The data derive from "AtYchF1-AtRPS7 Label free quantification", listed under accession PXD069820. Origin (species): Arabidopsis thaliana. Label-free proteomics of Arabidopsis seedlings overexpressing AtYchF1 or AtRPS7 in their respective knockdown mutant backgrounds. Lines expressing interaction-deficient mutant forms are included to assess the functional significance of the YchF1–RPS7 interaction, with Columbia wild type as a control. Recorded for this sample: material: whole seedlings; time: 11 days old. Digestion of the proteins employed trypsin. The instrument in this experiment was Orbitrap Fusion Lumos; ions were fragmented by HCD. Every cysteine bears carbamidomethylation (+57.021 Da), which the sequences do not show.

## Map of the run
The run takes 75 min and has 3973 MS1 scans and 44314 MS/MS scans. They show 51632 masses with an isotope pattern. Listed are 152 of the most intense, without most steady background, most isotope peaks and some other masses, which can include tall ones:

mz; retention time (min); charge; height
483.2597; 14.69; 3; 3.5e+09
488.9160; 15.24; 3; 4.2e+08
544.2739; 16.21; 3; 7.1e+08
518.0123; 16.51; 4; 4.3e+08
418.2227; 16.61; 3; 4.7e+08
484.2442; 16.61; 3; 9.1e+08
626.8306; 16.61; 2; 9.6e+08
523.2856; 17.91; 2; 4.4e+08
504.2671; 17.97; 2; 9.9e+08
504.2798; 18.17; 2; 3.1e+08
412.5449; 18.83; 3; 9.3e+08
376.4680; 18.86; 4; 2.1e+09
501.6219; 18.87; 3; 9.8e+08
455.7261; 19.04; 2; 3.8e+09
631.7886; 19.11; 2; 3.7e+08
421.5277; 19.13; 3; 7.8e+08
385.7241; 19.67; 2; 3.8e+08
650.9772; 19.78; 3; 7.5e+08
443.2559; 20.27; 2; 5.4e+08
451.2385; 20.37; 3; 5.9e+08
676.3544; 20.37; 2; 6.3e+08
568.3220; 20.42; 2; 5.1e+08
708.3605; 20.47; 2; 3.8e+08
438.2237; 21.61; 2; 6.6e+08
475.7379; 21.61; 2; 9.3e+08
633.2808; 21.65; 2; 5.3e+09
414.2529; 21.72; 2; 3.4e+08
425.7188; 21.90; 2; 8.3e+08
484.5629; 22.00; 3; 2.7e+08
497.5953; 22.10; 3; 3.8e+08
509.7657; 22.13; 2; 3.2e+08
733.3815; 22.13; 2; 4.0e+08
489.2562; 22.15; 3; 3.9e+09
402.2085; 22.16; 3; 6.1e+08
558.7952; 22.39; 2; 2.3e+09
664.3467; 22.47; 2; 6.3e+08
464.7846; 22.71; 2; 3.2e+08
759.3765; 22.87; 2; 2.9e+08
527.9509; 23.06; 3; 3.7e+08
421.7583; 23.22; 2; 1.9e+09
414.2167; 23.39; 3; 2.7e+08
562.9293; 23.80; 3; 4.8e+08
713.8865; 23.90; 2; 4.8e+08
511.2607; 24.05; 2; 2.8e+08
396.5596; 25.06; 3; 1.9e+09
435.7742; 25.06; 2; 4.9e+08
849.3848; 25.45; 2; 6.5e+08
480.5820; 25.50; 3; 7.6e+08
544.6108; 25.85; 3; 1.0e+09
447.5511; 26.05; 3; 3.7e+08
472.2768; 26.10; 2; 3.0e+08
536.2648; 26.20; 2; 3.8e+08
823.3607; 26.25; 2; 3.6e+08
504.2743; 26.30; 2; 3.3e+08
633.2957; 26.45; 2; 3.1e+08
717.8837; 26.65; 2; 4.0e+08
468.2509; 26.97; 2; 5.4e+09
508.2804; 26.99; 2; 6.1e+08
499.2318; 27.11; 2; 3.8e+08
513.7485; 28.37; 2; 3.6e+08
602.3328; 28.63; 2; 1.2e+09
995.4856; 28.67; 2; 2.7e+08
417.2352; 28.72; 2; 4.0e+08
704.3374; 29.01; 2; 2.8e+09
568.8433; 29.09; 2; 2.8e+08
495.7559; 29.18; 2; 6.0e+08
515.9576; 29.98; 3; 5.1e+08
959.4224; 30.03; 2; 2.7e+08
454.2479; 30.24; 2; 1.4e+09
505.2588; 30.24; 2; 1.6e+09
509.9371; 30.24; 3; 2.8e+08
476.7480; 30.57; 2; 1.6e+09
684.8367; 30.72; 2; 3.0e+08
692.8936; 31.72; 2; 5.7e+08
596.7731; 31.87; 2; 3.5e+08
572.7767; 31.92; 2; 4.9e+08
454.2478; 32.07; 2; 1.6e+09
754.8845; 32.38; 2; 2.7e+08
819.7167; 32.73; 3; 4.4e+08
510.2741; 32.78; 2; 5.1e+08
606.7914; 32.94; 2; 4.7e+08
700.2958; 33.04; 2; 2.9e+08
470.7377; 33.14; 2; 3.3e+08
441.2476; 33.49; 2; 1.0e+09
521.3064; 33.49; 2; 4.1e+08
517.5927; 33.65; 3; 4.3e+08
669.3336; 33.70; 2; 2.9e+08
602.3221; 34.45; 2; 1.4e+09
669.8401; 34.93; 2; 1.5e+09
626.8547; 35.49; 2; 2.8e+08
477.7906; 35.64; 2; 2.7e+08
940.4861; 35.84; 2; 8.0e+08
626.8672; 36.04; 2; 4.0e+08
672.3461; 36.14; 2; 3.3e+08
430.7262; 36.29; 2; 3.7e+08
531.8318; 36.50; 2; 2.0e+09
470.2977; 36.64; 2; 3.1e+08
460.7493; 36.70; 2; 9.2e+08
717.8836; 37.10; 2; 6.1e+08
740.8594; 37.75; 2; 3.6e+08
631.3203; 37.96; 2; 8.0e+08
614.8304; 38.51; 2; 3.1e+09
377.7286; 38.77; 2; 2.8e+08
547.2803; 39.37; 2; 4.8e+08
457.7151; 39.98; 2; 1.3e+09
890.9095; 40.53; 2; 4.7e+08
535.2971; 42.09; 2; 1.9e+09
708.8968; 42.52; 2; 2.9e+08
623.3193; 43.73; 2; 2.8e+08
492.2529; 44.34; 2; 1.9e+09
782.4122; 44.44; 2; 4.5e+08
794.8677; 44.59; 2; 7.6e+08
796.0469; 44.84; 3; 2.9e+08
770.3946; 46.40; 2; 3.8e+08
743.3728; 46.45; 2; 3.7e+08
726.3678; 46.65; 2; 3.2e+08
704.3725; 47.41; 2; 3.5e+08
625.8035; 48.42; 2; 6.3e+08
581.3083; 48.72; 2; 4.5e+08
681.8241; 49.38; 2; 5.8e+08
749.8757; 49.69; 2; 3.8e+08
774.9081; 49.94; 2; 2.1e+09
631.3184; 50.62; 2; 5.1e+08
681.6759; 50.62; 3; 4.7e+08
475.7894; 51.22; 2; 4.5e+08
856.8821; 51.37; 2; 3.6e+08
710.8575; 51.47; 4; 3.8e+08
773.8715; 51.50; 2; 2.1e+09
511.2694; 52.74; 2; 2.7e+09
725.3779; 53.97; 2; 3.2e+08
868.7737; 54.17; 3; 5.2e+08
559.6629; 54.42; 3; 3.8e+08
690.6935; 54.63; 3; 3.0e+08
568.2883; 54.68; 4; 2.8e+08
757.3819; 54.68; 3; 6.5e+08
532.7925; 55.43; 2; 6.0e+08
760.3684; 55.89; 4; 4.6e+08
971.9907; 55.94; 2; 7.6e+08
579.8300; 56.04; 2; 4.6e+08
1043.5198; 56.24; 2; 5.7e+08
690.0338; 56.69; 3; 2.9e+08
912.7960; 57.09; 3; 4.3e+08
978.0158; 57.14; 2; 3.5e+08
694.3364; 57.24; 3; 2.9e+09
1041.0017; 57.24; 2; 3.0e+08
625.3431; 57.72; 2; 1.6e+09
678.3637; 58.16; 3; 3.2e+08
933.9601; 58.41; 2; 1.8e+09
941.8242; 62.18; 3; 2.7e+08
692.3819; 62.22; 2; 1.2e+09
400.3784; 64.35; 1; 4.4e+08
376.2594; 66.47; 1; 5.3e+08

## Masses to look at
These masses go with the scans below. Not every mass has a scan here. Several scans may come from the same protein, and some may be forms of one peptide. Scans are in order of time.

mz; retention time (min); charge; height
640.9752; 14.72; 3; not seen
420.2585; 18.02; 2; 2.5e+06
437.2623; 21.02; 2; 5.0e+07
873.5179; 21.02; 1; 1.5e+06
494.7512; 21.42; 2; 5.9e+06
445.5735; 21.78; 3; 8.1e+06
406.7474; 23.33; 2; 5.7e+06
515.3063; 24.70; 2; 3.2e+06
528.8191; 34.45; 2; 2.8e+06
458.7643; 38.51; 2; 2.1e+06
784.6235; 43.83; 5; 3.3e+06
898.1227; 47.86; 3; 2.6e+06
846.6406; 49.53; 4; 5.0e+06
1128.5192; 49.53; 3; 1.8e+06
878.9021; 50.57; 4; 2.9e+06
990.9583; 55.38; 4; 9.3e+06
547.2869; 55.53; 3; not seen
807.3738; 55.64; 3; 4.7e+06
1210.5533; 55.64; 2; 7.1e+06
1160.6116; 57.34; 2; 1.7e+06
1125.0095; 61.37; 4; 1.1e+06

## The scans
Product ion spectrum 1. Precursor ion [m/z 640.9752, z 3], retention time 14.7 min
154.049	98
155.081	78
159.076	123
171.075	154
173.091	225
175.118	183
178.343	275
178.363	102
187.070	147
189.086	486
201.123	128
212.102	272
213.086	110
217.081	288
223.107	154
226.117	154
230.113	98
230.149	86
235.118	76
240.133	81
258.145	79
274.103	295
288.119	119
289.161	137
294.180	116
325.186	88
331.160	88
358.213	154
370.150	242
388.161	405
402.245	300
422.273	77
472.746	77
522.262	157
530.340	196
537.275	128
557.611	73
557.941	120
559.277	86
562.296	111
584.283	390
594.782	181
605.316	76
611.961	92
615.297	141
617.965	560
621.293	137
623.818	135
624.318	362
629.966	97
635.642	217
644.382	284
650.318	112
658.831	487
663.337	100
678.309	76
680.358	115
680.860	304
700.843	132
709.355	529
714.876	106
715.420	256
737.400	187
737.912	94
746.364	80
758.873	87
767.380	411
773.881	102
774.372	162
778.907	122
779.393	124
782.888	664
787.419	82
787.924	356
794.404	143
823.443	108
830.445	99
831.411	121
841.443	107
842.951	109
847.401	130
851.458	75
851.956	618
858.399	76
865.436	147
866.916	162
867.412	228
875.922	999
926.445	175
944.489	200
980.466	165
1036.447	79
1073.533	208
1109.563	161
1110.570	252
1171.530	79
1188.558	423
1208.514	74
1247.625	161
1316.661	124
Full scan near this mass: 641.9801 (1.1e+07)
Fragment annotation: 767.380: y14++; 388.161: b3; 370.150: b3-H2O; 980.466: y9; 223.107: a2; 865.436: y8; 794.404: y7; 557.941: y15+++ 13C; 294.180: y2; 611.961: y16+++; 758.873: y14-NH3++; 422.273: y3; 557.611: y15+++
Hits:
1) SYHPDVNKDAGAEDKFK: high
Protein: Uncharacterized protein (C24_LOCUS20762, A0A5S9Y0X2)

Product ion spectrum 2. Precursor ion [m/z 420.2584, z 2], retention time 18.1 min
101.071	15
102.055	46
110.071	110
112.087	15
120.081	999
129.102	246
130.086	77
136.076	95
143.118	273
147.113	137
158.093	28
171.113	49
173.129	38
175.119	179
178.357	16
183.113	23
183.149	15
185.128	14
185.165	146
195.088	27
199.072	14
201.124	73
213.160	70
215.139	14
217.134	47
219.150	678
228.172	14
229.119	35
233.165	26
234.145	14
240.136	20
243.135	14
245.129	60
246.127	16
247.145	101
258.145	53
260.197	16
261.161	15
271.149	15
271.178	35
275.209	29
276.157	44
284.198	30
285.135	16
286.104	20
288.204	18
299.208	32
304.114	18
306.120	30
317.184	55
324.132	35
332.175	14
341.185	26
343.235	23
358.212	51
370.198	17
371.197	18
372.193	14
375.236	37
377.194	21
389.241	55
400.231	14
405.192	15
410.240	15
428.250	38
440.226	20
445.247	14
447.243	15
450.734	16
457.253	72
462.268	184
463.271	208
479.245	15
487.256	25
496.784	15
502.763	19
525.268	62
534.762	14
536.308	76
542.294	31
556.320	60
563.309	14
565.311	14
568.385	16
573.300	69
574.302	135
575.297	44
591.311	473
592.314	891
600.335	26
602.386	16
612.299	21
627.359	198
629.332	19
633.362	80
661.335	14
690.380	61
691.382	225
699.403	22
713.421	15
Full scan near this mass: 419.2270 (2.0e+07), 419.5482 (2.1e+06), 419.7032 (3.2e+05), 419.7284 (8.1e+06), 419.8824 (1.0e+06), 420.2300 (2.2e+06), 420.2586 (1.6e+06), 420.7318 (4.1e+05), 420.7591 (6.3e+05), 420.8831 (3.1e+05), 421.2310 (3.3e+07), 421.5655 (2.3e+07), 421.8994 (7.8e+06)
Fragment annotation: 627.359: y7; 175.119: y1; 185.165: a2; 457.253: y5; 213.160: b2; 556.320: y6; 284.198: b3; 158.093: y1-NH3; 440.226: y5-NH3; 112.087: immonium R-NH3; 400.231: y4
Hits:
1) VIAVGPGAR: high
Protein: Protein groES (T26J12.12, O49306)
Further peaks fit a co-eluting peptide: KAVENSPFLEK, charge 3, m/z 421.23; its peaks: 147.113: y1; 276.157: y2; 299.208: b3; 389.241: y3; 428.250: b4; 536.308: y4; 542.294: b5; 633.362: y5

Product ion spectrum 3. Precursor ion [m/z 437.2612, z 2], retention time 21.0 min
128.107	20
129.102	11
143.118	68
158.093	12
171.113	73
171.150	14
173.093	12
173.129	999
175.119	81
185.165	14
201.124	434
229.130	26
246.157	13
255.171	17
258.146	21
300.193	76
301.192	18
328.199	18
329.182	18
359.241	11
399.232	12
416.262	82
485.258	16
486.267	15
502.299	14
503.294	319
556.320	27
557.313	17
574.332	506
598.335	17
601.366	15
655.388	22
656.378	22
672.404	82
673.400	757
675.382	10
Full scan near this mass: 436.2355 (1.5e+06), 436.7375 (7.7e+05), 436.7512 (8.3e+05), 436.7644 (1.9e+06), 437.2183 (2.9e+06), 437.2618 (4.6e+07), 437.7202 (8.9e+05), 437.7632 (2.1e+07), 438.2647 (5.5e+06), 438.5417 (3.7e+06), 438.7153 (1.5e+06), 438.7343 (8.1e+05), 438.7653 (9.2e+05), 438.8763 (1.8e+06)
Fragment annotation: 173.129: a2; 673.400: y7; 574.332: y6; 201.124: b2; 503.294: y5; 416.262: y4; 175.119: y1; 300.193: b3; 171.113: int. VA; 143.118: int. VA-CO; 556.320: y6-H2O; 229.130: y2-NH3; 655.388: y7-H2O; 656.378: y7-NH3; 258.146: int. VAS; 329.182: int. ASGL; 328.199: y7-H2O++; 486.267: y5-NH3; 246.157: y2; 158.093: y1-NH3; 399.232: y4-NH3; 359.241: y3
Hits:
1) SIVASGLAR: very high
Protein: S-adenosylmethionine synthase 4 (METK4, Q9LUT2)

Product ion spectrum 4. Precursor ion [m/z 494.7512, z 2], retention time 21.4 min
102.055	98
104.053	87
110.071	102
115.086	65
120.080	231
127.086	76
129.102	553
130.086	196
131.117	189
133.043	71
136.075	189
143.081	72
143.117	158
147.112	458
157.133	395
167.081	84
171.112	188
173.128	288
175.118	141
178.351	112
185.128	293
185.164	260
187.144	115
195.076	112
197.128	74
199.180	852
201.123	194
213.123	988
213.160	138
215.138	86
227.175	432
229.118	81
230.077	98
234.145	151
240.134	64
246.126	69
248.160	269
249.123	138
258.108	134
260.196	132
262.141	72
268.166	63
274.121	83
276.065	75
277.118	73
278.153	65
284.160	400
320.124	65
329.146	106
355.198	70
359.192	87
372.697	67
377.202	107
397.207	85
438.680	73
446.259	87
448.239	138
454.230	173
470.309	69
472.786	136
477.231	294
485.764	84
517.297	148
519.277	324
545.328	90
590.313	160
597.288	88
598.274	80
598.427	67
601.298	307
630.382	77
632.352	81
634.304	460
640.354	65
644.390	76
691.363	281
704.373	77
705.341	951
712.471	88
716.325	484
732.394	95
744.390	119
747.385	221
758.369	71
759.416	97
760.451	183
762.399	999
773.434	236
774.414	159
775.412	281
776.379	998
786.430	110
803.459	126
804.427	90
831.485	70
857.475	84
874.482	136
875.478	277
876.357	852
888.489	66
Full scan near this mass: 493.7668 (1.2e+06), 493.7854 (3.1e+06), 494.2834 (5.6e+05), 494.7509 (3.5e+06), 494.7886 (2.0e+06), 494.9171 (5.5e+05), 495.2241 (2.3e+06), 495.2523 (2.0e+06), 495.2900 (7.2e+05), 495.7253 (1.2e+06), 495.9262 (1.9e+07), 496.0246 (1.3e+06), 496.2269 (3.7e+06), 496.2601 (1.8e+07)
Fragment annotation: 129.102: y1-H2O; 147.112: y1; 130.086: y1-NH3; 517.297: y5; 260.196: y2; 230.077: b2; 102.055: immonium E; 759.416: y7; 446.259: y4; 630.382: y6
Hits:
1) NDEIAADLK: high
Protein: S-adenosylmethionine synthase 4 (METK4, Q9LUT2) (or a close relative)

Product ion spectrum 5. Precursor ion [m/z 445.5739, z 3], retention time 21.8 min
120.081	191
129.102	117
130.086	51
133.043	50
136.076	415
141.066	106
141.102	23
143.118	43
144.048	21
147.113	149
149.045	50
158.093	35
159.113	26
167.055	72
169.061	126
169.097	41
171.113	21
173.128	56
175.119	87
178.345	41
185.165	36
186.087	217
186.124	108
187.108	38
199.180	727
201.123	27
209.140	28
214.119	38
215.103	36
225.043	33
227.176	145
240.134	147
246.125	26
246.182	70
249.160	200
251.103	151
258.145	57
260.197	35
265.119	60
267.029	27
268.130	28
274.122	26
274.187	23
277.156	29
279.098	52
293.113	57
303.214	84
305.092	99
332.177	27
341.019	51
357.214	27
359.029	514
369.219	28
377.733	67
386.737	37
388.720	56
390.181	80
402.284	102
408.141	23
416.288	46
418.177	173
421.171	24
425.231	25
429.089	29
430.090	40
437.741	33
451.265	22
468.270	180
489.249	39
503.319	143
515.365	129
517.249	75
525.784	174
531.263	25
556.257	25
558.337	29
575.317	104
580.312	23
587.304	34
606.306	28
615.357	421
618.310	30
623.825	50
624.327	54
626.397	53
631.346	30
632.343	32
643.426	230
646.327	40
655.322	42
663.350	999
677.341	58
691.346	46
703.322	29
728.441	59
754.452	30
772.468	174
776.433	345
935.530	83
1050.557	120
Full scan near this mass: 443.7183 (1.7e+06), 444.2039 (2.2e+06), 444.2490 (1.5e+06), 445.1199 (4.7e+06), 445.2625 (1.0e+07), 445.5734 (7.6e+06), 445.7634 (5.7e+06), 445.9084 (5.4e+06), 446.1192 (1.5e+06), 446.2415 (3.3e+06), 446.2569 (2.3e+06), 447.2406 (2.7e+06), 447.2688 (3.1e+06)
Fragment annotation: 136.076: immonium Y; 643.426: y5; 186.087: b2; 468.270: y7++; 525.784: y8++; 772.468: y6; 147.113: y1; 515.365: y4; 169.061: b2-NH3; 1050.557: y8; 129.102: y1-H2O; 575.317: y9++; 402.284: y3; 303.214: y2; 935.530: y7; 377.733: y6-H2O++; 624.327: y10-NH3++ 13C; 626.397: y5-NH3; 130.086: y1-NH3; 623.825: y10-NH3++; 386.737: y6++; 158.093: a2; 632.343: y10++; 754.452: y6-H2O; 268.130: b3-NH3; 421.171: int. YEQ; 408.141: int. DYE
Hits:
1) ANVDYEQIVRK: very high
Protein: S-adenosylmethionine synthase 4 (METK4, Q9LUT2)
Further peaks fit a co-eluting peptide: IICSGLVK, charge 2, m/z 445.26; its peaks: 227.176: b2; 246.182: y2; 416.288: y4; 503.319: y5; 531.263: b5; 663.350: y6; 776.433: y7

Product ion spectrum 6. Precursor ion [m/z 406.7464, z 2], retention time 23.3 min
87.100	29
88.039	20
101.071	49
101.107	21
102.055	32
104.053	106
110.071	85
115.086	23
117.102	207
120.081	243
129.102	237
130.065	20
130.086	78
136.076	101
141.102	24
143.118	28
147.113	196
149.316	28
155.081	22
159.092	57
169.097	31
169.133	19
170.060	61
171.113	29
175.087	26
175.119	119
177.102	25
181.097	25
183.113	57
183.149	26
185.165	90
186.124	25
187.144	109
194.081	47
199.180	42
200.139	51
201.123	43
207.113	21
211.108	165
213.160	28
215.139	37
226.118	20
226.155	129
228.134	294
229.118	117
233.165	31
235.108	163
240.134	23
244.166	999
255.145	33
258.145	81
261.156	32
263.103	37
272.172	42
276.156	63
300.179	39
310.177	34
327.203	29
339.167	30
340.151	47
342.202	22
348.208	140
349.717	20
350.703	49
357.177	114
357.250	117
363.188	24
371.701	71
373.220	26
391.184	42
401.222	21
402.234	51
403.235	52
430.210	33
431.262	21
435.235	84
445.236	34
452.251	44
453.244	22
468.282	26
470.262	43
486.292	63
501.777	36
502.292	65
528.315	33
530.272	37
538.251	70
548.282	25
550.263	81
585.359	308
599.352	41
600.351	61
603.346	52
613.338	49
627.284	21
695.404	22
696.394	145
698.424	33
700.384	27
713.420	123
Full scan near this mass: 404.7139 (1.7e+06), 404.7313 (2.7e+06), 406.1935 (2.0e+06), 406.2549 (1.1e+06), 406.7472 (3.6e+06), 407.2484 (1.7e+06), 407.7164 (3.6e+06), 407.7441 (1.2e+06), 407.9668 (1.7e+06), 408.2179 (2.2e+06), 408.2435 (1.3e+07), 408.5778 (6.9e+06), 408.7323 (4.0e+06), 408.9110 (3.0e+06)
Fragment annotation: 244.166: y2; 585.359: y5; 228.134: b2; 129.102: y1-H2O; 147.113: y1; 211.108: b2-NH3; 696.394: y6-NH3; 348.208: y6-H2O++; 226.155: y2-H2O; 713.420: y6; 357.250: y3; 357.177: int. QVE; 130.086: y1-NH3; 486.292: y4; 200.139: a2; 101.071: immonium Q; 470.262: int. QVEI; 310.177: b3-NH3; 102.055: immonium E; 339.167: int. QVE-H2O; 327.203: b3; 468.282: y4-H2O; 695.404: y6-H2O; 342.202: int. VEI; 101.107: immonium K
Hits:
1) VQVEIPK: very high
Protein: Uncharacterized protein (C24_LOCUS20762, A0A5S9Y0X2)

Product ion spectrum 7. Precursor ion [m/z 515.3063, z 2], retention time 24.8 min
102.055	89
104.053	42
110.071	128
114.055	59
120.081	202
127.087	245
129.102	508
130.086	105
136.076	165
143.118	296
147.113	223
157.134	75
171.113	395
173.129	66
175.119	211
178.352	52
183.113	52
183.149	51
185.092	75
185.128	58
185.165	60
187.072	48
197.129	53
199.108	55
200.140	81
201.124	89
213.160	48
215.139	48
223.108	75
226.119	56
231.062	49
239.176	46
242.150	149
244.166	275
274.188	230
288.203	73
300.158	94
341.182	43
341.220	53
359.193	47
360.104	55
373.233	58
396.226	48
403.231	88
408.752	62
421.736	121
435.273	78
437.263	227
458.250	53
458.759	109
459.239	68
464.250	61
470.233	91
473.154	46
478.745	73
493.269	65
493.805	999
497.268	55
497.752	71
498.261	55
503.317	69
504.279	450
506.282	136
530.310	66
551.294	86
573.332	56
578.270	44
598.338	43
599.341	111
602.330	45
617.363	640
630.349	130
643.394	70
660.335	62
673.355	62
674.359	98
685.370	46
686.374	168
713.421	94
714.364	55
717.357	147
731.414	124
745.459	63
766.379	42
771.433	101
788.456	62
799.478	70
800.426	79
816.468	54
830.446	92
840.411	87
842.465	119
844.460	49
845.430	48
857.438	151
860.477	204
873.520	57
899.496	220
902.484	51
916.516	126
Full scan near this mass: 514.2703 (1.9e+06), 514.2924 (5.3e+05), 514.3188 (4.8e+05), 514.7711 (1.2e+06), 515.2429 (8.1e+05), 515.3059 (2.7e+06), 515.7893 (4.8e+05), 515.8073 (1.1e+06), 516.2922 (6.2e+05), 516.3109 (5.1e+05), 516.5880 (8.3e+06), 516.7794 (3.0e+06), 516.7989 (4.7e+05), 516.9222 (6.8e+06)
Fragment annotation: 617.363: y5; 504.279: y4; 171.113: b2; 143.118: a2; 274.188: y2; 899.496: y8-NH3; 175.119: y1; 242.150: b3; 916.516: y8; 771.433: y6-NH3; 102.055: immonium E; 403.231: y3; 788.456: y6; 396.226: b4-NH3
Hits:
1) LGAK[Carbamyl]LTEVR: low
2) [Carbamyl]-LGAKLTEVR: very low
Protein: S-adenosylmethionine synthase 4 (METK4, Q9LUT2) (or a close relative)

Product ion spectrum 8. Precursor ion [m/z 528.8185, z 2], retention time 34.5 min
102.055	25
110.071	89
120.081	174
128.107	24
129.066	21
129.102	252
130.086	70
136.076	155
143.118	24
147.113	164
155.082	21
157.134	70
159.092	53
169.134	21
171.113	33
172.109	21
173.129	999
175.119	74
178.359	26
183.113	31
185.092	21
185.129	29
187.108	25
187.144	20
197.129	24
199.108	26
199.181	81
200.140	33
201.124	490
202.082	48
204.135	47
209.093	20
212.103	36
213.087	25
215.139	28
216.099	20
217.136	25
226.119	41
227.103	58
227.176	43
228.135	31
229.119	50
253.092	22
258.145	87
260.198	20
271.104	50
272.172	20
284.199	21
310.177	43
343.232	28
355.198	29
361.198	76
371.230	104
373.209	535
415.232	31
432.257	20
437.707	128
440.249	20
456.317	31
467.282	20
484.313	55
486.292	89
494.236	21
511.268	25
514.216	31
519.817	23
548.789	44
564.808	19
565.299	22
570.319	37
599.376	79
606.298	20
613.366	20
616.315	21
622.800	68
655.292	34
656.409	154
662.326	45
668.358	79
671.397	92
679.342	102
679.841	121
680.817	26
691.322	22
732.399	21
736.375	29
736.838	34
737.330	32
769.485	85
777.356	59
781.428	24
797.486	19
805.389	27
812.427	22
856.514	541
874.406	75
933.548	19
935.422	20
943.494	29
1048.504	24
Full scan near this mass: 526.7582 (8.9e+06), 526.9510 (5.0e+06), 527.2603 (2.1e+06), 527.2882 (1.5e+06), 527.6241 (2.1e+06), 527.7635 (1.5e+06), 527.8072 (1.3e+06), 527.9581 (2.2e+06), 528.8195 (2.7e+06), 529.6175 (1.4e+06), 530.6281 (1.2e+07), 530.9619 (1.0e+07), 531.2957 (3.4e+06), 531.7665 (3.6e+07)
Fragment annotation: 173.129: a2; 856.514: y8; 373.209: y3; 201.124: b2; 129.102: y1-H2O; 147.113: y1; 371.230: int. SGIL; 486.292: y4; 258.145: y2-H2O; 769.485: y7; 199.181: int. IL-CO; 599.376: y5; 130.086: y1-NH3; 227.103: int. PE; 227.176: int. IL; 171.113: int. GI; 183.113: b2-H2O; 355.198: y3-H2O; 199.108: int. PE-CO; 102.055: immonium E; 187.108: int. VS; 143.118: int. GI-CO; 519.817: precursor-H2O++; 284.199: int. GIL; 209.093: int. PE-H2O; 440.249: b5-H2O
Hits:
1) TVSGILLPEK: very high
Protein: Protein groES (T26J12.12, O49306)

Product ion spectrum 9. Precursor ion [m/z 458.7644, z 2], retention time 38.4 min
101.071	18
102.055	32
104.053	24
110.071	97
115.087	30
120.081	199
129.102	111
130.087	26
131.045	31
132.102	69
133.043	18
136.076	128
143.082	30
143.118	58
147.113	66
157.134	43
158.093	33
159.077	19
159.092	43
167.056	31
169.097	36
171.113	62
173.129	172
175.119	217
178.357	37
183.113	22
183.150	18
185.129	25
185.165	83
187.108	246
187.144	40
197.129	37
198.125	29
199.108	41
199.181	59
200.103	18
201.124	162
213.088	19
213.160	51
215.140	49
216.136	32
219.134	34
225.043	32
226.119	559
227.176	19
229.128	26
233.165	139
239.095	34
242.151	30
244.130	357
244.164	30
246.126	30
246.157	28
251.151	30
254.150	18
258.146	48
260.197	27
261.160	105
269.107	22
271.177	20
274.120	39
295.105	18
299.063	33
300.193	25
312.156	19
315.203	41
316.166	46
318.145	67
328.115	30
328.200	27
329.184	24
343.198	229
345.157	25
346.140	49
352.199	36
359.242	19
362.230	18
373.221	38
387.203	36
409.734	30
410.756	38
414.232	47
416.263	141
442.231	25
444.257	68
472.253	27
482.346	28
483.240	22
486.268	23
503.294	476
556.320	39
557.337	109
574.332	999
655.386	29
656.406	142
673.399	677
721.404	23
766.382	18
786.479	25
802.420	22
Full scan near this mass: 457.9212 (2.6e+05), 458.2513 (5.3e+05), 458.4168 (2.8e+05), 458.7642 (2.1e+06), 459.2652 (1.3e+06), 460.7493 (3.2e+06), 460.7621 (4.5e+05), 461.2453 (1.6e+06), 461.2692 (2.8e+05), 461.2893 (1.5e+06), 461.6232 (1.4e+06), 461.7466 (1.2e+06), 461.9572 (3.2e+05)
Relative to scan 3, this peptide measures about 43.01 Da heavier. Shared peaks include scan 3's y1, y2, y3, y4, y5, y6 and y7. Shifted by that mass: that scan's b2 to 244.130, b3 to 343.198.
Fragment annotation: 574.332: y6; 673.399: y7; 226.119: b2-H2O; 503.294: y5; 244.130: b2; 343.198: b3; 175.119: y1; 416.263: y4; 185.165: int. IV-CO; 171.113: int. VA; 143.118: int. VA-CO; 213.160: int. IV; 258.146: int. VAS; 414.232: b4; 157.134: int. LA-CO; 315.203: a3; 556.320: y6-H2O; 158.093: y1-NH3; 216.136: a2; 131.045: b1; 242.151: int. GLA; 655.386: y7-H2O; 246.157: y2; 328.200: y7-H2O++; 229.128: y2-NH3; 786.479: y8; 185.129: int. LA; 329.184: int. ASGL; 486.268: y5-NH3; 359.242: y3; 159.077: int. AS
Hits:
1) [Carbamyl]-SIVASGLAR: high
Protein: S-adenosylmethionine synthase 4 (METK4, Q9LUT2)

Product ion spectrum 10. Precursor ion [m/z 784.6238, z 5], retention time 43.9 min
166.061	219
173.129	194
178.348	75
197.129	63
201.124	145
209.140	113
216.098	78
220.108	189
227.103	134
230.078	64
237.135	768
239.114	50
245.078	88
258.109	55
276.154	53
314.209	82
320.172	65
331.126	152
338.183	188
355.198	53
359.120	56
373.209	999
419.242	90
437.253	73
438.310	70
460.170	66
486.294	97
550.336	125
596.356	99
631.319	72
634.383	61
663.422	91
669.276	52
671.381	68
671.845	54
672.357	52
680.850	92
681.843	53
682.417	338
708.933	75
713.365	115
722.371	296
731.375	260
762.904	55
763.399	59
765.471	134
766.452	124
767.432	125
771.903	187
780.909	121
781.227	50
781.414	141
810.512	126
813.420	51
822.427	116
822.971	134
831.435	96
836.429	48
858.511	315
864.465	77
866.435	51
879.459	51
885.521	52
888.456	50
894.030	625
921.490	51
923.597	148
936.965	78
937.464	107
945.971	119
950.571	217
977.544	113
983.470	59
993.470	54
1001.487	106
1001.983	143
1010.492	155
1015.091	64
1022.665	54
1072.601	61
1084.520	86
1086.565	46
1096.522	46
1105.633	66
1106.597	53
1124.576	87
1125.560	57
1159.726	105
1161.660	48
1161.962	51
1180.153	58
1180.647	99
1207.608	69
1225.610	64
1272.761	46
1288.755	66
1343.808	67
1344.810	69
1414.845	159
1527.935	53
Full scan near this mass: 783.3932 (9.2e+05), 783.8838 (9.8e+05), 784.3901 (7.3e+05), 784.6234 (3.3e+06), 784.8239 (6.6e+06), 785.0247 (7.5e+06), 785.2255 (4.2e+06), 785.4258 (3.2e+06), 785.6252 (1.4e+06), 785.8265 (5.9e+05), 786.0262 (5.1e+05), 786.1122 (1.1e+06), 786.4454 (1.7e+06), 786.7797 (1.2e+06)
Fragment annotation: 373.209: y3; 237.135: b2; 894.030: y16++; 682.417: y6; 858.511: y15++; 722.371: b13-H2O++; 731.375: b13++; 950.571: y17++; 173.129: int. TV-CO; 338.183: b3; 771.903: b14-H2O++; 1010.492: b18++; 331.126: int. TND; 923.597: y8; 201.124: int. TV; 1001.983: b18-NH3++; 781.414: b14++ 13C; 227.103: int. PE; 765.471: y13++; 810.512: y7; 550.336: b5; 780.909: b14++; 945.971: b17++; 822.427: b15-H2O++; 209.140: a2; 937.464: b17-NH3++; 1001.487: b18-H2O++; 1159.726: y10; 1180.647: y21++ 13C; 596.356: y16+++; 486.294: y4; 831.435: b15++; 680.850: b12++; 663.422: b6; 419.242: b4-H2O; 245.078: int. DE; 314.209: int. TVL; 216.098: int. TN; 936.965: b17-H2O++; 708.933: y12++; 437.253: b4; 438.310: int. VIKP; 460.170: int. TNDE; 320.172: b3-H2O; 230.078: int. ND; 1015.091: y18++; 197.129: int. PV; 1072.601: y19++; 1180.153: y21++; 359.120: int. NDE; 258.109: int. AAD; 1022.665: y9; 671.845: b12-H2O++; 355.198: y3-H2O; 276.154: y2; 885.521: y16-NH3++; 239.114: int. HT; 781.227: precursor-NH3^5; 888.456: b16++
Hits:
1) VHTVLISTQHDETVTNDEIAADLKEHVIKPVIPEK: very high
Protein: S-adenosylmethionine synthase 4 (METK4, Q9LUT2)

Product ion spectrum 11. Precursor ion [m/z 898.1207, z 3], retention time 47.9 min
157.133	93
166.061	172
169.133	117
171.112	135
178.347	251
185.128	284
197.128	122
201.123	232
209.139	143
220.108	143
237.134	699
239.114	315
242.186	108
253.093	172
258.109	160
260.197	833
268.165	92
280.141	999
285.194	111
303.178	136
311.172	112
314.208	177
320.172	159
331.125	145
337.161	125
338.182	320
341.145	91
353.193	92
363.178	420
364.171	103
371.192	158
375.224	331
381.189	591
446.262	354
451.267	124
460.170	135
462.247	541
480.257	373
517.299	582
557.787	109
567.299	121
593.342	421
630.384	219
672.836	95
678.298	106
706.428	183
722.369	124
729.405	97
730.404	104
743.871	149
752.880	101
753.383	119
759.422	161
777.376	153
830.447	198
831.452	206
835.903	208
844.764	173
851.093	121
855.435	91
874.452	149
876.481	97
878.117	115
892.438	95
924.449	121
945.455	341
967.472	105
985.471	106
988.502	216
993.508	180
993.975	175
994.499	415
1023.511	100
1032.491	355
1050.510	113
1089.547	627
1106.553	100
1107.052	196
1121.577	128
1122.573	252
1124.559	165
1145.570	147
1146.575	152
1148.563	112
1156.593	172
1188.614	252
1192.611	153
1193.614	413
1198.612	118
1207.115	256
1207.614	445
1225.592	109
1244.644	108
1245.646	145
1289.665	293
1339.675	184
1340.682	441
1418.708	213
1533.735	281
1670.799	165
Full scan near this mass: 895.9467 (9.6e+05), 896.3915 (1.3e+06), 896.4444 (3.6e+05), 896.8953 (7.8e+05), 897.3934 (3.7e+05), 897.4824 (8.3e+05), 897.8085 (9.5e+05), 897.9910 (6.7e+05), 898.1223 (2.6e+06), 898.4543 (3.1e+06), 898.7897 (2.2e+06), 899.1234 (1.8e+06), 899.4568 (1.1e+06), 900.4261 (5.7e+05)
Against scan 4, this peptide measures about 1703.85 Da heavier. Recurring here: that scan's y2, y4, y5, y6 and y7.
Fragment annotation: 280.141: b2; 260.197: y2; 1089.547: y10; 381.189: b3; 517.299: y5; 462.247: b4-H2O; 1207.614: y22++ 13C; 593.342: b5; 363.178: b3-H2O; 480.257: b4; 446.262: y4; 375.224: y3; 338.182: int. HTV; 239.114: int. HT; 1289.665: y12; 185.128: int. IA; 1533.735: y14; 1207.115: y22++; 1188.614: y11; 201.123: int. TV; 630.384: y6; 988.502: y9; 1418.708: y13; 835.903: y15++; 1107.052: y20++; 706.428: b6; 314.208: int. TVL; 993.975: y18++; 1156.593: y21++; 253.093: int. HD; 1670.799: y15; 759.422: y7; 258.109: int. AAD; 320.172: int. HTV-H2O; 371.192: int. IAAD; 874.452: y8; 743.871: b13-H2O++; 331.125: int. TND; 460.170: int. TNDE; 451.267: int. HTVL; 753.383: b13++ 13C; 1198.612: y22-NH3++; 1050.510: y19++; 242.186: y2-H2O; 967.472: b17++; 752.880: b13++; 892.438: precursor-NH3+++; 157.133: int. IA-CO; 353.193: a3
Hits:
1) [Carbamyl]-VHTVLISTQHDETVTNDEIAADLK: high
Protein: S-adenosylmethionine synthase 4 (METK4, Q9LUT2) (or a close relative)

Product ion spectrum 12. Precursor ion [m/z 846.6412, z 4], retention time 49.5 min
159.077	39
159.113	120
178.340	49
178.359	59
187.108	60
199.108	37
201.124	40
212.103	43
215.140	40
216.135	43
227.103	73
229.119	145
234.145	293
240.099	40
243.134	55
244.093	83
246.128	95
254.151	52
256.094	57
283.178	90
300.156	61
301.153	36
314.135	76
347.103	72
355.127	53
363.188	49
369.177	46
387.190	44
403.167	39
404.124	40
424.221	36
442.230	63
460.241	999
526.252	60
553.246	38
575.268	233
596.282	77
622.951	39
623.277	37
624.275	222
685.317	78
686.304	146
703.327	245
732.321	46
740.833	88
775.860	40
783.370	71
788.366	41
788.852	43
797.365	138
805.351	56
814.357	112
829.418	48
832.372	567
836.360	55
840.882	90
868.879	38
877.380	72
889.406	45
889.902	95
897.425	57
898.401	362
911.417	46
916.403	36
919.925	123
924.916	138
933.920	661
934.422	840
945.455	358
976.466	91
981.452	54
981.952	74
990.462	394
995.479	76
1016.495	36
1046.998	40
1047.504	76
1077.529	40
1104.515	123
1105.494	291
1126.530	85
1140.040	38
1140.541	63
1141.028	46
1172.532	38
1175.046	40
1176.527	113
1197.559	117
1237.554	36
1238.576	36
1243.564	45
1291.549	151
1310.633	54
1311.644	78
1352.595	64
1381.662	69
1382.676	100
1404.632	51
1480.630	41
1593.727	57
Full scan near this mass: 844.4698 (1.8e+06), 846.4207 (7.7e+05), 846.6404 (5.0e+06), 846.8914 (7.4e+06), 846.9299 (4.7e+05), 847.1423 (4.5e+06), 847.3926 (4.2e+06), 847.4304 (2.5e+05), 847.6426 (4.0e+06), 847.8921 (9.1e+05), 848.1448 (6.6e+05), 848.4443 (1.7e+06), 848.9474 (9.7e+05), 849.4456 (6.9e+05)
Fragment annotation: 460.241: y4; 934.422: b17++ 13C; 933.920: b17++; 832.372: y7; 990.462: b18++; 898.401: b16++; 945.455: y8; 234.145: y2; 1105.494: y9; 703.327: y6; 575.268: y5; 624.275: b6; 1291.549: y11; 686.304: y6-NH3; 229.119: int. LD; 797.365: b14++; 924.916: b17-H2O++; 1104.515: b20++; 159.113: a2; 1176.527: y10; 814.357: y7-H2O; 889.902: b16-H2O++ 13C; 840.882: b15++; 740.833: b13++; 244.093: int. NE; 685.317: y6-H2O; 596.282: a6; 314.135: int. PES; 1047.504: b19++ 13C; 981.952: b18-NH3++; 227.103: int. PE; 347.103: int. DAC; 1352.595: b12; 1140.541: b21++ 13C; 442.230: y4-H2O; 300.156: int. DAI; 187.108: b2; 1593.727: b14; 243.134: int. LE; 836.360: b8; 981.452: b18-H2O++; 1404.632: y12; 363.188: y3; 732.321: b13-NH3++; 889.406: b16-H2O++; 387.190: int. ISDA; 216.135: y2-H2O; 788.852: b14-NH3++; 788.366: b14-H2O++; 1480.630: b13; 1077.529: b10; 1046.998: b19++; 201.124: int. IS; 215.140: int. LE-CO; 404.124: int. CDQ; 403.167: int. CLE; 622.951: b17+++; 553.246: y9++; 1140.040: b21++; 199.108: int. PE-CO; 1237.554: b11; 301.153: b3; 1016.495: y18++
Hits:
1) SVNEGHPDKLCDQISDAILDACLEQDPESK: very high
Protein: S-adenosylmethionine synthase 4 (METK4, Q9LUT2) (or a close relative)

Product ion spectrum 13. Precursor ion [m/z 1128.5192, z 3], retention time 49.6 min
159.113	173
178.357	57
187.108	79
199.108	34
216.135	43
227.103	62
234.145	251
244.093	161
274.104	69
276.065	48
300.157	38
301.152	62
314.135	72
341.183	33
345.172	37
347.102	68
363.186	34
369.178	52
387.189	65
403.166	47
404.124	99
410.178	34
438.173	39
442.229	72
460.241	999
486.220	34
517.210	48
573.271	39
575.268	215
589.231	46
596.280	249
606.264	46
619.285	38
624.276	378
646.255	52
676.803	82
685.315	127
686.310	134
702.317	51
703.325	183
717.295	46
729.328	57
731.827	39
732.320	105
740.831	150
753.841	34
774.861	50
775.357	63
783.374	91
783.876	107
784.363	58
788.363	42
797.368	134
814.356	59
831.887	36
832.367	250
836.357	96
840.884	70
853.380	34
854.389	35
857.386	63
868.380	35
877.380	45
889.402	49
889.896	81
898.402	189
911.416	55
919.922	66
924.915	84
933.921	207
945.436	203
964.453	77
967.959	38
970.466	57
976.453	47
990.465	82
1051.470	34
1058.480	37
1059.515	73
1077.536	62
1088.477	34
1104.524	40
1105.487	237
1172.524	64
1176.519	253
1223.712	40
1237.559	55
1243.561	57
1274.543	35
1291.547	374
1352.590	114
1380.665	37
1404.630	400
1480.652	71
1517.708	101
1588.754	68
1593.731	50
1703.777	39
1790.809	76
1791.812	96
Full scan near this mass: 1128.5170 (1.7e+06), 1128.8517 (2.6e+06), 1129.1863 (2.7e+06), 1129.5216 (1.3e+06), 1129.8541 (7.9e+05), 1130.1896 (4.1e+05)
Same neutral mass as scan 12, in a different charge state and at about the same time. Recurring here: that scan's y4, y5, y6, y7, y9, y10, y11 and y12.
Fragment annotation: 460.241: y4; 1404.630: y12; 624.276: b6; 1291.547: y11; 1176.519: y10; 234.145: y2; 832.367: y7; 596.280: a6; 1105.487: y9; 575.268: y5; 933.921: b17++; 898.402: b16++; 703.325: y6; 159.113: a2; 244.093: int. NE; 740.831: b13++; 686.310: y6-NH3; 797.368: b14++; 685.315: y6-H2O; 1352.590: b12; 732.320: b13-NH3++; 1517.708: y13; 404.124: int. CDQ; 836.357: b8; 1791.812: y16 13C; 924.915: b17-H2O++; 676.803: b12++; 990.465: b18++; 889.896: b16-NH3++; 187.108: b2; 964.453: b9; 1790.809: y16; 1059.515: b10-H2O; 314.135: int. PES; 442.229: y4-H2O; 1480.652: b13; 840.884: b15++; 274.104: int. SDA; 347.102: int. DAC; 1588.754: y14; 387.189: int. ISDA; 227.103: int. PE; 1077.536: b10; 301.152: b3; 814.356: y7-H2O; 729.328: int. PDKLCD; 1237.559: b11; 1593.731: b14; 889.402: b16-H2O++; 517.210: int. LCDQ; 276.065: int. CD; 403.166: int. CLE; 606.264: b6-H2O; 216.135: y2-H2O; 788.363: b14-H2O++; 1104.524: b20++; 438.173: int. NEGH; 731.827: b13-H2O++; 1703.777: y15; 300.157: int. DAI; 619.285: b11++; 345.172: y3-H2O; 831.887: b15-H2O++; 486.220: int. LEQD; 199.108: int. PE-CO; 363.186: y3; 341.183: int. PDK
Hits:
1) SVNEGHPDKLCDQISDAILDACLEQDPESK: very high
Protein: S-adenosylmethionine synthase 4 (METK4, Q9LUT2) (or a close relative)

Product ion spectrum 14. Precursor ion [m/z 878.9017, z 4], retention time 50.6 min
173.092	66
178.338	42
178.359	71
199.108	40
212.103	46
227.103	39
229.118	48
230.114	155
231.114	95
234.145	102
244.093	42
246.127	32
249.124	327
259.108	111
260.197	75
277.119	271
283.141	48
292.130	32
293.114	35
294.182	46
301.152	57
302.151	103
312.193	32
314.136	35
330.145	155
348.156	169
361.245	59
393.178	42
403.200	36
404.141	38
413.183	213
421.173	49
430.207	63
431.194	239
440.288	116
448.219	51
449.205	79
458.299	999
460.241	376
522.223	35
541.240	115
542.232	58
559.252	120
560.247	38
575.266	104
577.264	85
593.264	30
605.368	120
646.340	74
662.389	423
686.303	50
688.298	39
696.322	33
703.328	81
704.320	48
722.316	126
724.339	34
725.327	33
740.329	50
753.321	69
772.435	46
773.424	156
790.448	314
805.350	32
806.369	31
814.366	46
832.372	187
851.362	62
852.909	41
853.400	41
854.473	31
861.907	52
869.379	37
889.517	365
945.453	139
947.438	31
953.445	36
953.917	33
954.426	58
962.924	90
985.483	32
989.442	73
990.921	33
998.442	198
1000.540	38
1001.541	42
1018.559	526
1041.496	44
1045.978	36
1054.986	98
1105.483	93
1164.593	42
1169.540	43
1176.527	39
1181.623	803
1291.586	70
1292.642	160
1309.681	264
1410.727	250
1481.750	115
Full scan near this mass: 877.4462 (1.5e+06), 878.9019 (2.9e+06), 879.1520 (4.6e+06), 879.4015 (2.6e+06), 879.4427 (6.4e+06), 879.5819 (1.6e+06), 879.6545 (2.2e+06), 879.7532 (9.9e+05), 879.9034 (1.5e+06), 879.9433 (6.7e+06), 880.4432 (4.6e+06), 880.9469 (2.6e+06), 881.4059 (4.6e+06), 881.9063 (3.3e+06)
Relative to scan 13, the neutral mass is about 129.04 Da heavier. Recurring here: that scan's y2, y4, y5, y6, y7, y9 and y10. Moved by the same mass, divided by the ion's charge: that scan's b6 to 753.321 (b7 here), b13++ to 805.350 (b14++ here), b16++ to 962.924 (b17++ here), b17++ to 998.442 (b18++ here), b18++ to 1054.986 (b19++ here).
Fragment annotation: 460.241: y4; 998.442: b18++; 832.372: y7; 945.453: y8; 575.266: y5; 234.145: y2; 1054.986: b19++; 1105.483: y9; 962.924: b17++; 703.328: y6; 989.442: b18-H2O++; 753.321: b7; 173.092: y3-H2O++; 954.426: b17-H2O++ 13C; 686.303: y6-NH3; 814.366: y7-H2O; 1176.527: y10; 1045.978: b19-H2O++; 725.327: a7; 953.917: b17-H2O++; 805.350: b14++
Hits:
1) ESVNEGHPDKLCDQISDAILDACLEQDPESK: high
Protein: S-adenosylmethionine synthase 4 (METK4, Q9LUT2) (or a close relative)

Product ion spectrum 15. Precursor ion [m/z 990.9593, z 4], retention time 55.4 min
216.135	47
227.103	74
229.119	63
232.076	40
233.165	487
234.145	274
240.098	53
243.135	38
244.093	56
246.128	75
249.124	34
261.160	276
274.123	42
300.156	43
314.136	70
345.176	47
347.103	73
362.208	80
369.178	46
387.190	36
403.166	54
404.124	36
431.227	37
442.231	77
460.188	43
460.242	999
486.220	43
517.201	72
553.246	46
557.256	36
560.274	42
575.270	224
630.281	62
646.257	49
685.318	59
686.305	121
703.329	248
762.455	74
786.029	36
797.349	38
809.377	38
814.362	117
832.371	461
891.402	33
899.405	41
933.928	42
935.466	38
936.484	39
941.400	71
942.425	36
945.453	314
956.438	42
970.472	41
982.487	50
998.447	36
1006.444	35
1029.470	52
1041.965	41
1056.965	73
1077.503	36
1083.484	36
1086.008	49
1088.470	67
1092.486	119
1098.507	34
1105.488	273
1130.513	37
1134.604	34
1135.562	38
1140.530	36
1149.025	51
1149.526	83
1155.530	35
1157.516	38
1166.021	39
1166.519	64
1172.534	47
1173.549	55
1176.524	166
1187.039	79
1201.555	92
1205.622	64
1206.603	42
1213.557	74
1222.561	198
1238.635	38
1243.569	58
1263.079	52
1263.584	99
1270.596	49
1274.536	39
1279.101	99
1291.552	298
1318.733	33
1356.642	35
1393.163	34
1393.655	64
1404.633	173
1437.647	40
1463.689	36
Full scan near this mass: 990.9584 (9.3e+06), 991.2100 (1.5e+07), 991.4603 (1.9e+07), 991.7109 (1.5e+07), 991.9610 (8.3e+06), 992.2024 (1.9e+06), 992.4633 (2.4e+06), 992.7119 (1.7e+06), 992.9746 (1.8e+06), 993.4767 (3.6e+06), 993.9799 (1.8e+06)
Against scan 14, the neutral mass is about 448.23 Da heavier. Recurring here: scan 14's y2, y4, y5, y6, y7, y8, y9 and y10. Moved by the same mass, divided by the ion's charge: that scan's b7 to 1201.555 (b11 here), b14++ to 1029.470 (b18++ here), b17++ to 1187.039 (b21++ here), b18++ to 1222.561 (b22++ here), b19++ to 1279.101 (b23++ here).
Fragment annotation: 460.242: y4; 233.165: a2; 832.371: y7; 945.453: y8; 1291.552: y11; 261.160: b2; 234.145: y2; 1105.488: y9; 703.329: y6; 575.270: y5; 1222.561: b22++; 1404.633: y12; 1176.524: y10; 686.305: y6-NH3; 814.362: y7-H2O; 1279.101: b23++; 1201.555: b11; 362.208: b3; 1187.039: b21++; 442.231: y4-H2O; 246.128: int. LC-CO; 227.103: int. PE; 1213.557: b22-H2O++; 347.103: int. DAC; 314.136: int. PES; 1088.470: y9-NH3; 1393.655: b25++ 13C; 229.119: int. LD; 685.318: y6-H2O; 244.093: int. NE; 403.166: int. CLE; 1029.470: b18++; 1086.008: b19++; 1270.596: b23-NH3++; 345.176: y3-H2O; 216.135: y2-H2O; 553.246: y9++; 300.156: int. DAI; 460.188: int. LDAC; 486.220: int. LEQD; 274.123: int. LC; 956.438: b17-H2O++; 560.274: b5-H2O; 899.405: b16-NH3++; 232.076: int. AC; 1274.536: y11-NH3; 243.135: int. LE; 431.227: b4-H2O; 1077.503: b19-NH3++; 557.256: y5-H2O; 387.190: int. ISDA; 404.124: int. CDQ; 249.124: int. FT; 1393.163: b25++
Hits:
1) LFTSESVNEGHPDKLCDQISDAILDACLEQDPESK: very high
Protein: S-adenosylmethionine synthase 4 (METK4, Q9LUT2) (or a close relative)

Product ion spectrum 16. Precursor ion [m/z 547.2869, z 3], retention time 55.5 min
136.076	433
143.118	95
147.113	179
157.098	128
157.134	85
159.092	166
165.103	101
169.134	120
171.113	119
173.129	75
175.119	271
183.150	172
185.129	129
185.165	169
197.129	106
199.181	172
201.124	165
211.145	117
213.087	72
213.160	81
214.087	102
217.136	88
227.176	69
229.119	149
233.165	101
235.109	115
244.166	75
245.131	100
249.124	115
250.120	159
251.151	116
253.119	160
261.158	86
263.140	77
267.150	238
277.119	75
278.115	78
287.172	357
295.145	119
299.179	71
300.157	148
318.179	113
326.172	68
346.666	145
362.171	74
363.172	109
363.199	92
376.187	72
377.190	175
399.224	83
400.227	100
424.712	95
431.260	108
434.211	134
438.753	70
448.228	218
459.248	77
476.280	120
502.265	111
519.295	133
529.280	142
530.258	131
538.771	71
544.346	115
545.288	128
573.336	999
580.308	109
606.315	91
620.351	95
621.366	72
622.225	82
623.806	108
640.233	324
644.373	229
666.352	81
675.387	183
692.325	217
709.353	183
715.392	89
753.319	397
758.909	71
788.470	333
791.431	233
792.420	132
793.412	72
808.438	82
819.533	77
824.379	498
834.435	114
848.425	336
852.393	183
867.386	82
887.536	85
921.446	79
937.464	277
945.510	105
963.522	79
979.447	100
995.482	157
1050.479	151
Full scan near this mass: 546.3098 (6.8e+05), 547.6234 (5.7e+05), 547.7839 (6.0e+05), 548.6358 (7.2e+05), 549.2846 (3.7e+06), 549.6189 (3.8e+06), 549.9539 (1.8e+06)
Fragment annotation: 753.319: b7; 788.470: y7; 640.233: b6; 852.393: b8; 675.387: y6; 147.113: y1; 544.346: y5; 318.179: y3; 431.260: y4; 261.158: y2; 887.536: y8; 622.225: b6-H2O
Hits:
1) DHADSNIVIMLIGNK: high
Protein: Ras-related protein RABA2a (RABA2A, O04486)
Further peaks fit a co-eluting peptide: LHFFM[Oxidation]VGFAPLTSR, charge 3, m/z 546.95; its peaks: 175.119: y1; 251.151: b2; 363.199: y3; 476.280: y4; 545.288: b4; 573.336: y5; 644.373: y6; 692.325: b5; 995.482: b8

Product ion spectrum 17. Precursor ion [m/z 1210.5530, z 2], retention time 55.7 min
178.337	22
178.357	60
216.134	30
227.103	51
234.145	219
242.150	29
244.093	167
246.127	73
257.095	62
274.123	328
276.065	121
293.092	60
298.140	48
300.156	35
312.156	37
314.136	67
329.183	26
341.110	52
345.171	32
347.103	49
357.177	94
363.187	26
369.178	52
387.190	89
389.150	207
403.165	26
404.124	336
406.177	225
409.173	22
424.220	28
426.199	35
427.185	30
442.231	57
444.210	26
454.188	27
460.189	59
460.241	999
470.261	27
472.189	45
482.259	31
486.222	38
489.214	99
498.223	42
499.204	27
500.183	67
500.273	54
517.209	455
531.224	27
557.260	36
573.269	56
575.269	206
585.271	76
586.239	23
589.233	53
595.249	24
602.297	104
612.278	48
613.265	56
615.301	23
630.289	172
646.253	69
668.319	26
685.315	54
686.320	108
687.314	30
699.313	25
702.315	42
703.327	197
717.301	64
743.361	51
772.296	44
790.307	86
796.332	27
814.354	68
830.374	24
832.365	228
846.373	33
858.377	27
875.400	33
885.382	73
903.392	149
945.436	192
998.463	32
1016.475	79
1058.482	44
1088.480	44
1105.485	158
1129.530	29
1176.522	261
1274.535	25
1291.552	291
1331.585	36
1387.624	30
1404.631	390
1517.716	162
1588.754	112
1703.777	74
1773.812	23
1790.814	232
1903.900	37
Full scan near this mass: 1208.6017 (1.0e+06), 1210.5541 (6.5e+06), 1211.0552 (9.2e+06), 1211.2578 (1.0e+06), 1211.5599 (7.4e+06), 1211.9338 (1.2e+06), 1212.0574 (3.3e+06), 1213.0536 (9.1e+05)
Compared with scan 12, the neutral mass is about 963.44 Da lighter. Recurring here: that scan's y3, y4, y5, y6, y9, y10, y11 and y12. Shifted by that mass: that scan's b12 to 389.150 (b3 here), b14 to 630.289 (b5 here).
Fragment annotation: 460.241: y4; 517.209: b4; 1404.631: y12; 404.124: int. CDQ; 274.123: b2; 1291.552: y11; 1176.522: y10; 1790.814: y16; 234.145: y2; 389.150: b3; 575.269: y5; 703.327: y6; 630.289: b5; 244.093: int. DQ; 1517.716: y13; 1105.485: y9; 903.392: b8; 276.065: int. CD; 602.297: a5; 489.214: a4; 357.177: int. DQI; 387.190: int. ISDA; 1016.475: b9; 1703.777: y15; 246.127: a2; 885.382: b8-H2O; 500.183: b4-NH3; 314.136: int. PES; 460.189: int. LDAC; 442.231: y4-H2O; 613.265: b5-NH3; 685.315: y6-H2O; 227.103: int. PE; 347.103: int. DAC; 612.278: b5-H2O; 486.222: int. LEQD; 1903.900: y17; 557.260: y5-H2O; 300.156: int. DAI; 875.400: a8; 998.463: b9-H2O; 216.134: y2-H2O; 242.150: int. QI; 531.224: int. CLEQ; 329.183: int. QIS; 403.165: int. CLE; 444.210: int. DQIS; 363.187: y3; 699.313: b6-H2O
Hits:
1) LCDQISDAILDACLEQDPESK: very high
Protein: S-adenosylmethionine synthase 4 (METK4, Q9LUT2) (or a close relative)

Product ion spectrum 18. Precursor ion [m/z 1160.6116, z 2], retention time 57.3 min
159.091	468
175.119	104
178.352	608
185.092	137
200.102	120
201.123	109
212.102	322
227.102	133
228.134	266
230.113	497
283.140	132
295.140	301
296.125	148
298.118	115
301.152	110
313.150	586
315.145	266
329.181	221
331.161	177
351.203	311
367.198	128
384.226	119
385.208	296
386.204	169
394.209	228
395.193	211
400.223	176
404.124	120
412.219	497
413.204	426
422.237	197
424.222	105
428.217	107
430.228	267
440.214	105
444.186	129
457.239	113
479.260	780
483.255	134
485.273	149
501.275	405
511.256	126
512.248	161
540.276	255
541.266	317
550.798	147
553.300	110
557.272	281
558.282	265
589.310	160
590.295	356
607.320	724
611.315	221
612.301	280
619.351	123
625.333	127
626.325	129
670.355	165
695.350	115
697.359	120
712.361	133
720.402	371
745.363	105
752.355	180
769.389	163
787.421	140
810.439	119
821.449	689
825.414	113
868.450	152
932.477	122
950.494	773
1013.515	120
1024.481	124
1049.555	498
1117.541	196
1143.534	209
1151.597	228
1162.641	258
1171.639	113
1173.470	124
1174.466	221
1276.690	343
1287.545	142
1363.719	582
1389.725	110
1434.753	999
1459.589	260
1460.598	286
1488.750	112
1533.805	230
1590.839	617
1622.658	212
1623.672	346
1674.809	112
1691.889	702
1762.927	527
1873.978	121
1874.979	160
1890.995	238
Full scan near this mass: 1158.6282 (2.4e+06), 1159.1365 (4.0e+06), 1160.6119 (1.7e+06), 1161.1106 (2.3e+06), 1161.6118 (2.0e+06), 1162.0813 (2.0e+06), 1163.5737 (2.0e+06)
Fragment annotation: 1434.753: y14; 479.260: y5; 950.494: y9; 607.320: y6; 1691.889: y17; 821.449: y8; 1590.839: y16; 313.150: b3-H2O; 1363.719: y13; 1762.927: y18; 1049.555: y10; 230.113: b2; 412.219: b4-H2O; 413.204: b4-NH3; 720.402: y7; 590.295: y6-NH3; 1276.690: y12; 212.102: b2-H2O; 541.266: b5-NH3; 351.203: y3; 612.301: b6-NH3; 430.228: b4; 228.134: int. VQ; 558.282: b5; 1162.641: y11; 540.276: b5-H2O; 1890.995: y19; 1533.805: y15; 1151.597: precursor-H2O++; 611.315: b6-H2O; 329.181: int. TVQ; 422.237: y4; 331.161: b3; 386.204: int. ASNL; 769.389: b8-H2O; 1874.979: y19-NH3 13C; 868.450: b9-H2O; 787.421: y16-NH3++; 712.361: b7-H2O; 283.140: int. QAT-H2O; 932.477: y9-H2O; 1873.978: y19-NH3; 200.102: int. QA; 301.152: int. QAT; 201.123: int. TV
Hits:
1) QTTVQATGVASNLVETIQGAGFK: very high
Protein: hypothetical protein (AXX17_At5g14380, A0A384L8F9)

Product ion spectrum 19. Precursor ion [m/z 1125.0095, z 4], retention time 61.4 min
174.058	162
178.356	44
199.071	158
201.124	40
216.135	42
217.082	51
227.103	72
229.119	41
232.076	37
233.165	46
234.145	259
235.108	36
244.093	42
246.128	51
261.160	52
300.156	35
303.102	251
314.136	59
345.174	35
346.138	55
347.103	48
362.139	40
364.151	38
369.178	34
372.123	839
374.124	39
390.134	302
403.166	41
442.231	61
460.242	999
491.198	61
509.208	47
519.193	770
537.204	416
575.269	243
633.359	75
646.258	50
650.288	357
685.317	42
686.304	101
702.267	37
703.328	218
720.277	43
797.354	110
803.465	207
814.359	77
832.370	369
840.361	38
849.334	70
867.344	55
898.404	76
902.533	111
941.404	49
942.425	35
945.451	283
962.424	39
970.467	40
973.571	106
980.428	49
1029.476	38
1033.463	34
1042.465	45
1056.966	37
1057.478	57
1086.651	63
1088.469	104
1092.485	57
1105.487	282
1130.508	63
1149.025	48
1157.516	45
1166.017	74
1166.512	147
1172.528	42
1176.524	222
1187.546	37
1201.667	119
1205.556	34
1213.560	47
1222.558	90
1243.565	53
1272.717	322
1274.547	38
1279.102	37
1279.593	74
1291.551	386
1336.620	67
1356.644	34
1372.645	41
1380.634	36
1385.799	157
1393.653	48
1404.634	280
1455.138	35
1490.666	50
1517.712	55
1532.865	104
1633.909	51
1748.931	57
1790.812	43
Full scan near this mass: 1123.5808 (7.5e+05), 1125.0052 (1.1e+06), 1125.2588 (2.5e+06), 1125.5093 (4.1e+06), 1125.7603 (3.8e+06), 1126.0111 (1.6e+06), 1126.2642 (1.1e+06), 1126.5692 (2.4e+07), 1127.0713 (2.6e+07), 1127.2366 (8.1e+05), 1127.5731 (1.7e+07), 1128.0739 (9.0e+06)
Relative to scan 15, the neutral mass is about 536.20 Da heavier. Recurring here: that scan's y5, y6, y7, y8, y9, y10, y11 and y12. Shifted by that mass, divided by the ion's charge: scan 15's b2 to 797.354 (b6 here), b3 to 898.404 (b7 here), b21++ to 1455.138 (b25++ here), b22++ to 1490.666 (b26++ here).
Fragment annotation: 460.242: y4; 372.123: b3-H2O; 519.193: b4-H2O; 537.204: b4; 1291.551: y11; 832.370: y7; 650.288: b5; 390.134: b3; 945.451: y8; 1105.487: y9; 1404.634: y12; 234.145: y2; 303.102: b2; 575.269: y5; 1176.524: y10; 703.328: y6; 174.058: b1; 199.071: int. ES-H2O; 797.354: b6; 1088.469: y9-NH3; 686.304: y6-NH3; 1222.558: b32+++; 814.359: y7-H2O; 898.404: b7; 227.103: int. PE; 442.231: y4-H2O; 314.136: int. PES; 346.138: int. ESF-H2O; 1517.712: y13; 261.160: int. FL; 217.082: int. ES; 1490.666: b26++; 347.103: int. DAC; 509.208: a4; 233.165: int. FL-CO; 1790.812: y16; 216.135: y2-H2O; 244.093: int. NE; 685.317: y6-H2O; 403.166: int. CLE; 229.119: int. LD; 362.139: a3; 201.124: int. IS; 364.151: int. ESF; 232.076: int. AC; 235.108: int. SF; 1380.634: y24++; 300.156: int. DAI; 1455.138: b25++; 345.174: y3-H2O
Hits:
1) [Acetyl]-MESFLFTSESVNEGHPDKLCDQISDAILDACLEQDPESK: very high
Protein: S-adenosylmethionine synthase 4 (METK4, Q9LUT2)

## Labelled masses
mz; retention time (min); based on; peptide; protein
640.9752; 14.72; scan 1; SYHPDVNKDAGAEDKFK; Uncharacterized protein (A0A5S9Y0X2)
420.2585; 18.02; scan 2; VIAVGPGAR; T26J12.12
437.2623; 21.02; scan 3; SIVASGLAR; METK4
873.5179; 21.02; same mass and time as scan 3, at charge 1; SIVASGLAR; METK4
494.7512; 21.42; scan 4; NDEIAADLK; METK4 (or a close relative)
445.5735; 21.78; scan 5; ANVDYEQIVRK; METK4
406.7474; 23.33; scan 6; VQVEIPK; Uncharacterized protein (A0A5S9Y0X2)
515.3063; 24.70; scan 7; LGAK[Carbamyl]LTEVR (site uncertain); METK4 (or a close relative)
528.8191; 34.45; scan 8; TVSGILLPEK; T26J12.12
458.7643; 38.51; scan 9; [Carbamyl]-SIVASGLAR; METK4
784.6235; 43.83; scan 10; VHTVLISTQHDETVTNDEIAADLKEHVIKPVIPEK; METK4
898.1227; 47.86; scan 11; [Carbamyl]-VHTVLISTQHDETVTNDEIAADLK; METK4 (or a close relative)
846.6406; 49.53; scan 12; SVNEGHPDKLCDQISDAILDACLEQDPESK; METK4 (or a close relative)
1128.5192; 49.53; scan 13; SVNEGHPDKLCDQISDAILDACLEQDPESK; METK4 (or a close relative)
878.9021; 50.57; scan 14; ESVNEGHPDKLCDQISDAILDACLEQDPESK; METK4 (or a close relative)
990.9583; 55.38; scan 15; LFTSESVNEGHPDKLCDQISDAILDACLEQDPESK; METK4 (or a close relative)
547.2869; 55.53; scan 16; DHADSNIVIMLIGNK; RABA2A
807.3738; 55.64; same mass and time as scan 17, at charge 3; LCDQISDAILDACLEQDPESK; METK4 (or a close relative)
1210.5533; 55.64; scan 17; LCDQISDAILDACLEQDPESK; METK4 (or a close relative)
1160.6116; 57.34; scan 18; QTTVQATGVASNLVETIQGAGFK; hypothetical protein (A0A384L8F9)
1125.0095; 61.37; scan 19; [Acetyl]-MESFLFTSESVNEGHPDKLCDQISDAILDACLEQDPESK; METK4

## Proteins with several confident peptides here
- Scans 1 and 6: 2 peptides of Uncharacterized protein (C24_LOCUS20762, A0A5S9Y0X2). These scans cover residues 130-146 and 434-440 of its 466 residues.
- Scans 2 and 8: 2 peptides of Protein groES (T26J12.12, O49306). These scans cover residues 23-32 and 41-49 of its 102 residues.
- Scans 3, 4, 5, 7, 9, 10, 11, 12, 13, 14, 15, 17 and 19: 11 peptides of S-adenosylmethionine synthase 4 (METK4, Q9LUT2). These scans cover residues 1-39, 61-71, 148-156, 188-222 and 292-300 of its 393 residues. 7 of the peptides could also come from a close relative.